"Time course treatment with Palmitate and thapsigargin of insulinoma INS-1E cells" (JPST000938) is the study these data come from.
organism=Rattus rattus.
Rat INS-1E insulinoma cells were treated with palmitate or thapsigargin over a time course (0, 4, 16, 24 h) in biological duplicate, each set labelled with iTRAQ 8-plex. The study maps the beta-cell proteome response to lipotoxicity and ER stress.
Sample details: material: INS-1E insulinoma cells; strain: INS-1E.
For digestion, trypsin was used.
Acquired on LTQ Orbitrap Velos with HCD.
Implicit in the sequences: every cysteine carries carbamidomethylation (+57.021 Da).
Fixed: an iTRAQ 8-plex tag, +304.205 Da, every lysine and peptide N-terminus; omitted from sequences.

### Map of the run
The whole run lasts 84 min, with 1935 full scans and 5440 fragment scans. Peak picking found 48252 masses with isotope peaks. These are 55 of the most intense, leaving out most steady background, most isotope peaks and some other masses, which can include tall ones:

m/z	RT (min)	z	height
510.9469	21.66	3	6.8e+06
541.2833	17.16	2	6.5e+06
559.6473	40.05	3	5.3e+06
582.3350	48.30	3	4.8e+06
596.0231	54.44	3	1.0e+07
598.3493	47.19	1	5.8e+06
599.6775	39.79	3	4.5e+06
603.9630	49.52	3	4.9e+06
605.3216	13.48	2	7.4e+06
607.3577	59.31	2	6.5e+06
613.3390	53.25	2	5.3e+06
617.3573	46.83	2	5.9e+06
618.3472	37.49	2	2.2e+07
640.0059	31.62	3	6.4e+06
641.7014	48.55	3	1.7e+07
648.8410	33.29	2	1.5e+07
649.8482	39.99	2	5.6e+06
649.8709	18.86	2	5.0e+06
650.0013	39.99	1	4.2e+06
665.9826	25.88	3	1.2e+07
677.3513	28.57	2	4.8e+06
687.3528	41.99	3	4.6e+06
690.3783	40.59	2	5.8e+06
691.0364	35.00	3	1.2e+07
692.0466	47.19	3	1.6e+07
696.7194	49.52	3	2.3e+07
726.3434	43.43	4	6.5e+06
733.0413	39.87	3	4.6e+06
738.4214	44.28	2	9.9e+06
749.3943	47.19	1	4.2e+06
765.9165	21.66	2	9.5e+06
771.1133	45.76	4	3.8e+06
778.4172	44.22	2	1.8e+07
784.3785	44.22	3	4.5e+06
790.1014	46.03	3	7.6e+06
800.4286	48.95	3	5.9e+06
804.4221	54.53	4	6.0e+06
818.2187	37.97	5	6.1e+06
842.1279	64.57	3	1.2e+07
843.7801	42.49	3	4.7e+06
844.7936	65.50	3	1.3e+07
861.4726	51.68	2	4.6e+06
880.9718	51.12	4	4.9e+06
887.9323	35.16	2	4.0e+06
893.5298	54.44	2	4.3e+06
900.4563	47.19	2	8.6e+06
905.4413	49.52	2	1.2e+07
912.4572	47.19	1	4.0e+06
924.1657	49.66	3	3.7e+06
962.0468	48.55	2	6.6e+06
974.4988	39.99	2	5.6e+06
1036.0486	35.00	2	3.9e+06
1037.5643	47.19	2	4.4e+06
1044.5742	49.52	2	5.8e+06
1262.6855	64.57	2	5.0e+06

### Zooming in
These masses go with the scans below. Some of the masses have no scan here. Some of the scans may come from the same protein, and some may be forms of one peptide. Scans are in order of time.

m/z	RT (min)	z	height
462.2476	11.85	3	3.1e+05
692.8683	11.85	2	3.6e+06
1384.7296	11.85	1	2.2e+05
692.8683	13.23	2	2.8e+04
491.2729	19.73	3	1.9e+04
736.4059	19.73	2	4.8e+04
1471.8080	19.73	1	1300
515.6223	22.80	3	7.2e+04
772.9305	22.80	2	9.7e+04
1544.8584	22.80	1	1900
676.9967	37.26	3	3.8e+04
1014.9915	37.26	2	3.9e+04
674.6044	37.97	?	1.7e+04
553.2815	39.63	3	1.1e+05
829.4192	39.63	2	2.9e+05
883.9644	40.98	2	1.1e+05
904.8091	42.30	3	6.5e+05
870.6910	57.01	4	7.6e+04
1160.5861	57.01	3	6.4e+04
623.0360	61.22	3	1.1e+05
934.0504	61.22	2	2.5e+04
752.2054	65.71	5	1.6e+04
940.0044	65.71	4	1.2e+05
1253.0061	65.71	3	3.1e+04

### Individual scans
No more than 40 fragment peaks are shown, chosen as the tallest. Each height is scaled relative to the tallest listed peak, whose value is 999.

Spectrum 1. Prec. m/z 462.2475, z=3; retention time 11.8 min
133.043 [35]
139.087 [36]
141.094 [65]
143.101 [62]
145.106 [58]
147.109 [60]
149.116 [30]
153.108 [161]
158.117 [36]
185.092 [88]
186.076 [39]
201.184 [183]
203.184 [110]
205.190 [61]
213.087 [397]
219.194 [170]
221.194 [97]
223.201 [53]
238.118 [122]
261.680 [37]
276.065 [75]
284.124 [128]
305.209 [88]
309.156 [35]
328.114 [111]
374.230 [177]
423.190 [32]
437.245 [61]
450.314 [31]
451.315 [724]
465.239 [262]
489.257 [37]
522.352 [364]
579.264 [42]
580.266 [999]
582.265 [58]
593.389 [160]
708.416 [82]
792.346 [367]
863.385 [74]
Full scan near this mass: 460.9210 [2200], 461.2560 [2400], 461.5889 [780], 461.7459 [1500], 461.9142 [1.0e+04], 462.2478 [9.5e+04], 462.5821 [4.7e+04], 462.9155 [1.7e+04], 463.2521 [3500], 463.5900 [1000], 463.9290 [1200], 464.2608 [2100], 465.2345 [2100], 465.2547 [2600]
Annotation: 133.04 = C(cam) immonium, 185.09 = DP-CO internal, 213.09 = DP internal, 261.68 = y_2 2+, 284.12 = PDA internal, 305.21 = intact tag, 328.11 = DPD internal, 437.25 = a_1, 451.32 = y_1, 465.24 = b_1, 522.35 = y_2, 580.27 = b_2, 593.39 = y_3, 708.42 = y_4, 792.35 = b_4, 863.39 = b_5
ID: CDPDAAK, probability 99%
Source protein: inorganic diphosphatase (Ppa1, Q499R7, Rattus norvegicus)

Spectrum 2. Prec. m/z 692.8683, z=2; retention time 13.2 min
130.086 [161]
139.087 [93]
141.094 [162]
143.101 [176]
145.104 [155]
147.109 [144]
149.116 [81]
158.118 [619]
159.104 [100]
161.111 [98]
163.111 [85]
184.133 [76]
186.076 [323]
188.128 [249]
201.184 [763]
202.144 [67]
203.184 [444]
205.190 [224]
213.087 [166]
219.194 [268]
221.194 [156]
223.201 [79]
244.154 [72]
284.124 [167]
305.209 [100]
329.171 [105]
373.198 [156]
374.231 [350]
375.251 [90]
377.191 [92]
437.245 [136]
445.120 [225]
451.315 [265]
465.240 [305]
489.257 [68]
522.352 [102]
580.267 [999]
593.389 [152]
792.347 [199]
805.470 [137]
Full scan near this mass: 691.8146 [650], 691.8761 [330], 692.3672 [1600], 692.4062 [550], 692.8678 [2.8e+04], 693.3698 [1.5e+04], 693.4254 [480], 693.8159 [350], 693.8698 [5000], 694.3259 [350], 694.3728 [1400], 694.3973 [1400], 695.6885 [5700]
The same neutral mass as scan 1, in a different charge state. The peaks in common include scan 1's b_1, b_2, b_4, y_1, y_2 and y_3.
Annotation: 284.12 = PDA internal, 305.21 = intact tag, 437.25 = a_1, 451.32 = y_1, 465.24 = b_1, 522.35 = y_2, 580.27 = b_2, 593.39 = y_3, 792.35 = b_4, 805.47 = y_5
ID: CDPDAAK, probability 99%
Source protein: inorganic diphosphatase (Ppa1, Q499R7, Rattus norvegicus)

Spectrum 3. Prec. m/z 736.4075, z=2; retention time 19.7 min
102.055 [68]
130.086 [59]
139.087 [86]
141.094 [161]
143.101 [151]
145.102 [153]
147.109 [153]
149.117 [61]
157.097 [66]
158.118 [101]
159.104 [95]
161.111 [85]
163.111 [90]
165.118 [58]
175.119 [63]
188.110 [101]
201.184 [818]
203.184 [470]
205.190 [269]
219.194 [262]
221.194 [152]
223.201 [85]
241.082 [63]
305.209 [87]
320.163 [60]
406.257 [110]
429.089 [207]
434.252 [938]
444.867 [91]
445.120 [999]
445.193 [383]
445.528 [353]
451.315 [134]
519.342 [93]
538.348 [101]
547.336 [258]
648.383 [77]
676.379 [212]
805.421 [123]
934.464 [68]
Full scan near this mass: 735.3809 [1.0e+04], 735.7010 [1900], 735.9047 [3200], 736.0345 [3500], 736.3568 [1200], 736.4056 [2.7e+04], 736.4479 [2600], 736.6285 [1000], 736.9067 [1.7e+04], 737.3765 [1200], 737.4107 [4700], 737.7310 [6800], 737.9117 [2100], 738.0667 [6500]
Annotation: 102.06 = E immonium, 305.21 = intact tag, 406.26 = a_1, 434.25 = b_1, 451.32 = y_1, 519.34 = a_2, 538.35 = y_2, 547.34 = b_2, 648.38 = a_3, 676.38 = b_3, 805.42 = b_4, 934.46 = b_5
ID: ELEEESK, probability 99%
Source protein: Golgin B1 (Golgb1, G3V6A8, Rattus norvegicus)

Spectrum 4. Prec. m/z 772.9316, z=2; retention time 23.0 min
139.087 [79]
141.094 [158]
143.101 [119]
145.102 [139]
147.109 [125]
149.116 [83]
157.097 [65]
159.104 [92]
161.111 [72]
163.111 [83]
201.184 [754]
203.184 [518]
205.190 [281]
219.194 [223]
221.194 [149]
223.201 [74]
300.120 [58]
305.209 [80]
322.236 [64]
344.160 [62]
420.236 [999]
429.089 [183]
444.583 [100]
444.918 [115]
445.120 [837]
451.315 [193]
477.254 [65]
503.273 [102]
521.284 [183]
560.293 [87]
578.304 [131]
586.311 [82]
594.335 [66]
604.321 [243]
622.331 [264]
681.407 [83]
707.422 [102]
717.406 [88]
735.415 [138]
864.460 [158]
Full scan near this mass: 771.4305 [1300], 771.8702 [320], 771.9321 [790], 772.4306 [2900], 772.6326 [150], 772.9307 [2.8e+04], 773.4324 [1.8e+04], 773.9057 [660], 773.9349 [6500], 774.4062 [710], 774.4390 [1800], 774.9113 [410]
Annotation: 305.21 = intact tag, 420.24 = b_1, 451.32 = y_1, 503.27 = b_2-H2O, 521.28 = b_2, 594.34 = a_3, 604.32 = b_3-H2O, 622.33 = b_3, 681.41 = y_3, 707.42 = a_4, 717.41 = b_4-H2O, 735.42 = b_4, 864.46 = b_5
ID: DTTLETEK, probability 99%
Source protein: Nipped-B protein (Nipbl, A0A0G2K0J4, Rattus norvegicus)

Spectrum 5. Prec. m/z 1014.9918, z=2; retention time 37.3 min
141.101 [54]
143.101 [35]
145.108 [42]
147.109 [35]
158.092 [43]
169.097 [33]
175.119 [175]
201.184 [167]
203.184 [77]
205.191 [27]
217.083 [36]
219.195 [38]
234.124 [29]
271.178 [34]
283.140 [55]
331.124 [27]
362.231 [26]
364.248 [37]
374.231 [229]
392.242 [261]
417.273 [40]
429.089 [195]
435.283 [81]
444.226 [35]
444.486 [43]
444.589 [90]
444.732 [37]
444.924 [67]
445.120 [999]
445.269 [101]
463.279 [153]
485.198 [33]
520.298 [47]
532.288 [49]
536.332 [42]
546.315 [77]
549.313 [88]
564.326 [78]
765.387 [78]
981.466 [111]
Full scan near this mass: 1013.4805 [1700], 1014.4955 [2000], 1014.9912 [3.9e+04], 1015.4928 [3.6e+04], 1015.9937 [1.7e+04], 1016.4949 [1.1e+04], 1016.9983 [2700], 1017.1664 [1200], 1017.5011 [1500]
Annotation: 158.09 = y_1-NH3, 175.12 = y_1, 271.18 = y_2-NH3, 283.14 = PAN internal, 331.12 = SEN internal, 364.25 = a_1, 392.24 = b_1, 435.28 = y_3, 445.27 = b_2-H2O, 463.28 = b_2, 485.20 = PANSD internal, 532.29 = y_4-NH3, 536.33 = a_3, 546.32 = b_3-H2O, 549.31 = y_4, 564.33 = b_3, 765.39 = y_6, 981.47 = y_8
ID: SATPANSDSESENFLR, probability 99%
Source protein: Serine-protein kinase ATM (Atm, A0ABK0LQX5, Rattus norvegicus)

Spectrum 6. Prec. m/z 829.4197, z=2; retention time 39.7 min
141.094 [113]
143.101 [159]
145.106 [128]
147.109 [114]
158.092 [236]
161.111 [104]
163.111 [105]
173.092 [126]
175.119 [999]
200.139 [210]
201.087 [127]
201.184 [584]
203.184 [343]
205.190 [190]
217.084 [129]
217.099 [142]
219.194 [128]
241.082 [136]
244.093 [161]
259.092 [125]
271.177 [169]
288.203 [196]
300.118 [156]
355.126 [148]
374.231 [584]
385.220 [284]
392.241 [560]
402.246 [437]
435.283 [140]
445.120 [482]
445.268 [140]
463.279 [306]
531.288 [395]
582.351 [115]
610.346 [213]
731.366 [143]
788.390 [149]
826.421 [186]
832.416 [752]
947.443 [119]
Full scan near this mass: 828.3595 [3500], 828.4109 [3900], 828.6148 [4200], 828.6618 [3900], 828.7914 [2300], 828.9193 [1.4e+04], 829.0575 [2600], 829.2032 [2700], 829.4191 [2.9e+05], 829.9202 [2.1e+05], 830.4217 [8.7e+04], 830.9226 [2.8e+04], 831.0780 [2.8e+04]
Annotation: 158.09 = y_1-NH3, 173.09 = TA internal, 175.12 = y_1, 201.09 = AE internal, 217.08 = TD internal, 241.08 = EE-H2O internal, 244.09 = EN internal, 259.09 = EE internal, 271.18 = y_2-NH3, 288.20 = y_2, 385.22 = y_3-NH3, 392.24 = b_1, 402.25 = y_3, 435.28 = a_2, 445.27 = b_2-H2O, 463.28 = b_2, 531.29 = y_4, 582.35 = a_3, 610.35 = b_3, 731.37 = y_6, 826.42 = b_5, 832.42 = y_7, 947.44 = y_8
ID: SAFTDTAEENIR, probability 99%
Source protein: Sorting nexin 7 (Snx7, F7EXP7, Rattus norvegicus)

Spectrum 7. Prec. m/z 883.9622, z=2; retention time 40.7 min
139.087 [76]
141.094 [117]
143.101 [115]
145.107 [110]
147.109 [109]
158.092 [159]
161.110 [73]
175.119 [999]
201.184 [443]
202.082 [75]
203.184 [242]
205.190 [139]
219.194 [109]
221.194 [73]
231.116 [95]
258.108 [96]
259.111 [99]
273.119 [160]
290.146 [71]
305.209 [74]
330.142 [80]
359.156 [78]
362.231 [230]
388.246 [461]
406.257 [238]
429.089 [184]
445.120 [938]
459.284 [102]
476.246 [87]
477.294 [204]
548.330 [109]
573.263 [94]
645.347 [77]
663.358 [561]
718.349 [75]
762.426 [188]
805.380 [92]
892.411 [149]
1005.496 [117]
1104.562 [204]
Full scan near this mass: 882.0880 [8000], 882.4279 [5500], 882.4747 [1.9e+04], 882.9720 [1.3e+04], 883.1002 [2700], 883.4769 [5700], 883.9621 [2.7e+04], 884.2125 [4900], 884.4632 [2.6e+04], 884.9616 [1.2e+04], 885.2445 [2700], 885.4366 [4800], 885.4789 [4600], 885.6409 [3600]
Annotation: 158.09 = y_1-NH3, 175.12 = y_1, 202.08 = NS internal, 258.11 = AAD internal, 273.12 = y_2-NH3, 290.15 = y_2, 305.21 = intact tag, 330.14 = SGAN internal, 406.26 = b_1, 459.28 = b_2-H2O, 476.25 = y_4, 477.29 = b_2, 548.33 = b_3, 573.26 = y_5-NH3, 645.35 = b_4-H2O, 663.36 = b_4, 718.35 = y_7, 762.43 = b_5, 805.38 = y_8, 892.41 = y_9, 1005.50 = y_10, 1104.56 = y_11
ID: TAADVLSSGANSVDR, probability 99%
Source protein: ubiquitinyl hydrolase 1 (Otud4, A0ABK0LA32, Rattus norvegicus)

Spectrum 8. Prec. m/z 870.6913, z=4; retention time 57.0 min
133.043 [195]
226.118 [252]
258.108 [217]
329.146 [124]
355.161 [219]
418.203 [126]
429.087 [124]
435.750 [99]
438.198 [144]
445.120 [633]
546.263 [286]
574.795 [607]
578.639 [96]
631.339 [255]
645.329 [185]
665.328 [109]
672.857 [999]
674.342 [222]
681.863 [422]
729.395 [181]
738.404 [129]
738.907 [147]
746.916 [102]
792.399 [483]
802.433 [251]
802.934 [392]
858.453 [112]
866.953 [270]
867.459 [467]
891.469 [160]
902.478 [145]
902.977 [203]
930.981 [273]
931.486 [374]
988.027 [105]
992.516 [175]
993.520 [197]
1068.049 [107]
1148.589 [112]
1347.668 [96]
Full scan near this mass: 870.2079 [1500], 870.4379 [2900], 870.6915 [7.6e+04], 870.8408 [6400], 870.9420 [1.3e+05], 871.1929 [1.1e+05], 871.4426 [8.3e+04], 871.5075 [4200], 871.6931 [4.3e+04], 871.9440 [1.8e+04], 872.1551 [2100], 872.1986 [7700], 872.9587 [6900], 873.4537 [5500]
Annotation: 133.04 = C(cam) immonium, 226.12 = PQ internal, 258.11 = QE internal, 329.15 = QEA internal, 355.16 = PQE internal, 418.20 = y_3, 435.75 = b_5 2+, 546.26 = y_4, 574.80 = b_7 2+, 631.34 = b_8 2+, 645.33 = y_5, 665.33 = y_11-NH3 2+, 672.86 = b_9-H2O 2+, 681.86 = b_9 2+, 729.40 = b_10-H2O 2+, 738.40 = b_10 2+, 738.91 = b_10 2+ M+1, 792.40 = y_6, 802.43 = b_11 2+, 802.93 = b_11 2+ M+1, 866.95 = b_12 2+, 867.46 = b_12 2+ M+1, 891.47 = y_7, 902.48 = b_13 2+, 902.98 = b_13 2+ M+1, 930.98 = b_14 2+, 931.49 = b_14 2+ M+1, 992.52 = y_8, 993.52 = y_8 M+1, 1148.59 = b_7
ID: LSHLDYDITLQEAGLCPQETVFVQERN, probability 99%
Source protein: UBX domain-containing protein 7 (Ubxn7, A6IRS3, Rattus norvegicus)

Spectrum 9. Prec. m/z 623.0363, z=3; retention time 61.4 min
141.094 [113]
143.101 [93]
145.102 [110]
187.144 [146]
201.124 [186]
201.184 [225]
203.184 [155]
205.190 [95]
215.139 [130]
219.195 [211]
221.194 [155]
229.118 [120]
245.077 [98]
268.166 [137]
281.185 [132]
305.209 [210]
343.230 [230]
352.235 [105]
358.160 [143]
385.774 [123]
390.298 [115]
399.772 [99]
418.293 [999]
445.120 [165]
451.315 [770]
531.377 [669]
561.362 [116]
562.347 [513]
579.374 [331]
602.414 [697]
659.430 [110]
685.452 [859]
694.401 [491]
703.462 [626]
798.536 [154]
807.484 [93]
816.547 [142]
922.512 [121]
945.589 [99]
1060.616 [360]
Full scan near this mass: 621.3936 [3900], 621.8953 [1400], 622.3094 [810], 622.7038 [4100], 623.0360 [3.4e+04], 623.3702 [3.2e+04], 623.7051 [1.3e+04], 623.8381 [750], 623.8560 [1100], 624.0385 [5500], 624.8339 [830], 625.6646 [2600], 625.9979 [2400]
Annotation: 187.14 = TI-CO internal, 201.12 = DL-CO internal, 215.14 = TI internal, 229.12 = DL internal, 245.08 = ED internal, 305.21 = intact tag, 358.16 = IED internal, 390.30 = a_1, 418.29 = b_1, 451.32 = y_1, 531.38 = b_2, 561.36 = y_2-H2O, 562.35 = y_2-NH3, 579.37 = y_2, 602.41 = b_3, 685.45 = b_4-H2O, 694.40 = y_3, 703.46 = b_4, 798.54 = b_5-H2O, 807.48 = y_4, 816.55 = b_5, 922.51 = y_5, 945.59 = b_6, 1060.62 = b_7
ID: ILATIEDLDQK, probability 99%
Source protein: Structural maintenance of chromosomes protein (Smc2, D4A5Q2, Rattus norvegicus)

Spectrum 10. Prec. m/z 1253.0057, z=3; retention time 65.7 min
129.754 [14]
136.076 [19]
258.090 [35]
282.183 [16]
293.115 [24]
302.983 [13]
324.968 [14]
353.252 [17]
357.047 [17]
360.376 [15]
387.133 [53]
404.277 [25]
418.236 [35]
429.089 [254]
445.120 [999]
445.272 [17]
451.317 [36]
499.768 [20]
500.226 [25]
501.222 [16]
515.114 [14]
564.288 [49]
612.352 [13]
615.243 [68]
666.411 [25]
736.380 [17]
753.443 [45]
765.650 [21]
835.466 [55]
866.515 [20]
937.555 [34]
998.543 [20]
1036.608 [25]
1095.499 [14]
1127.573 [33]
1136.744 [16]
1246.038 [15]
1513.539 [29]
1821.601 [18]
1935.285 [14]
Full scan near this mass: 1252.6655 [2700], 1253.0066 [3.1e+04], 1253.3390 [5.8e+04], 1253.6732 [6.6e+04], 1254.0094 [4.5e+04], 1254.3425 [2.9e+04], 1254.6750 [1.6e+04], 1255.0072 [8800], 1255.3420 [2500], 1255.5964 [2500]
Annotation: 136.08 = Y immonium, 404.28 = b_1, 451.32 = y_1, 666.41 = y_3, 736.38 = b_4, 753.44 = y_4, 835.47 = b_5, 866.52 = y_5, 937.56 = y_6, 998.54 = b_6, 1036.61 = y_7, 1127.57 = b_7
ID: VAM[Oxidation]NVYELSSAAGLPCEIDPALVVALSSQK, probability 90%
Source protein: Nck-associated protein 1 (Nckap1, A0A8I5ZXW3, Rattus norvegicus)

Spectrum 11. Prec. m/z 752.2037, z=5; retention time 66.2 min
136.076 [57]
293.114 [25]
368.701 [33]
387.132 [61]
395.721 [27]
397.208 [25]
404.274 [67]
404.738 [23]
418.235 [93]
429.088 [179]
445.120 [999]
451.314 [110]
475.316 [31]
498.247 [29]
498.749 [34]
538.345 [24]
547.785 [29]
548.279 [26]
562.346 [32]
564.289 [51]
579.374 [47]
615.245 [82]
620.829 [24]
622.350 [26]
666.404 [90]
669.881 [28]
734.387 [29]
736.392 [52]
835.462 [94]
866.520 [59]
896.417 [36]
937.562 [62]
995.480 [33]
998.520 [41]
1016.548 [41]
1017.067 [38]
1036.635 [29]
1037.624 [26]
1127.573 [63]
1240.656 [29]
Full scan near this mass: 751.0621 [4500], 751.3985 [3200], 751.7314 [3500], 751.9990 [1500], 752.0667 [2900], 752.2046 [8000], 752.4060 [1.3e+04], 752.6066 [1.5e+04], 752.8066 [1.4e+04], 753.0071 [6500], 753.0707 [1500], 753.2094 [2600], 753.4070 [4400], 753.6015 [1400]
The same neutral mass as scan 10, in a different charge state and at about the same time. Shared peaks include scan 10's b_4, b_5, b_6, b_7, y_1, y_3, y_5 and y_6.
Annotation: 136.08 = Y immonium, 387.13 = PCE internal, 397.21 = IDPA internal, 404.27 = b_1, 451.31 = y_1, 475.32 = b_2, 562.35 = y_2-NH3, 579.37 = y_2, 615.25 = PCEID internal, 622.35 = b_3, 666.40 = y_3, 736.39 = b_4, 835.46 = b_5, 866.52 = y_5, 937.56 = y_6, 998.52 = b_6, 1036.64 = y_7, 1037.62 = y_7 M+1, 1127.57 = b_7, 1240.66 = b_8
ID: VAM[Oxidation]NVYELSSAAGLPCEIDPALVVALSSQK, probability 90%
Source protein: Nck-associated protein 1 (Nckap1, A0A8I5ZXW3, Rattus norvegicus)

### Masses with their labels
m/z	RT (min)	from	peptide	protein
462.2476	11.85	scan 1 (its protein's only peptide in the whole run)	CDPDAAK	Ppa1 (rests on one peptide)
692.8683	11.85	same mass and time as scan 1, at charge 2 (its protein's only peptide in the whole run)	CDPDAAK	Ppa1 (rests on one peptide)
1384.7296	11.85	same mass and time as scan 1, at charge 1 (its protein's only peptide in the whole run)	CDPDAAK	Ppa1 (rests on one peptide)
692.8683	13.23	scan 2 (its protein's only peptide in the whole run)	CDPDAAK	Ppa1 (rests on one peptide)
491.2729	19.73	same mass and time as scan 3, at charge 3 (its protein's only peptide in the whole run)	ELEEESK	Golgb1 (rests on one peptide)
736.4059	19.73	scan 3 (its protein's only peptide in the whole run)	ELEEESK	Golgb1 (rests on one peptide)
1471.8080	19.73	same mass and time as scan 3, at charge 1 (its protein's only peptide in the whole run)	ELEEESK	Golgb1 (rests on one peptide)
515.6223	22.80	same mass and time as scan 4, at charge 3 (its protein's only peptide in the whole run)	DTTLETEK	Nipbl (rests on one peptide)
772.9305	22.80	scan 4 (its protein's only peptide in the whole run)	DTTLETEK	Nipbl (rests on one peptide)
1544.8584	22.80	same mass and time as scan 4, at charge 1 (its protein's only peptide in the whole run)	DTTLETEK	Nipbl (rests on one peptide)
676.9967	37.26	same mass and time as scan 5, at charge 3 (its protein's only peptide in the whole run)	SATPANSDSESENFLR	Atm (rests on one peptide)
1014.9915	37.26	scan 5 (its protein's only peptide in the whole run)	SATPANSDSESENFLR	Atm (rests on one peptide)
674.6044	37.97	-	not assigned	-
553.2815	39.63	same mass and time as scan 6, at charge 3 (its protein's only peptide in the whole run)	SAFTDTAEENIR	Snx7 (rests on one peptide)
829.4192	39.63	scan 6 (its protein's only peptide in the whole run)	SAFTDTAEENIR	Snx7 (rests on one peptide)
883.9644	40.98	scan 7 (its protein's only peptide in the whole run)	TAADVLSSGANSVDR	Otud4 (rests on one peptide)
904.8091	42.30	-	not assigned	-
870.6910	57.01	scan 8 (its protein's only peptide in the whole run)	LSHLDYDITLQEAGLCPQETVFVQERN	Ubxn7 (rests on one peptide)
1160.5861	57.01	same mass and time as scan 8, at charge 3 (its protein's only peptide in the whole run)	LSHLDYDITLQEAGLCPQETVFVQERN	Ubxn7 (rests on one peptide)
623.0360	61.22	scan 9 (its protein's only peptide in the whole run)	ILATIEDLDQK	Smc2 (rests on one peptide)
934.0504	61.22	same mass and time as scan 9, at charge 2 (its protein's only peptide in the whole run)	ILATIEDLDQK	Smc2 (rests on one peptide)
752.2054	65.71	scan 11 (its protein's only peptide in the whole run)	VAM[Oxidation]NVYELSSAAGLPCEIDPALVVALSSQK	Nckap1 (rests on one peptide)
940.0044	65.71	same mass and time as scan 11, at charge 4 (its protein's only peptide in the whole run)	VAM[Oxidation]NVYELSSAAGLPCEIDPALVVALSSQK	Nckap1 (rests on one peptide)
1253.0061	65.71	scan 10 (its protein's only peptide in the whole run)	VAM[Oxidation]NVYELSSAAGLPCEIDPALVVALSSQK	Nckap1 (rests on one peptide)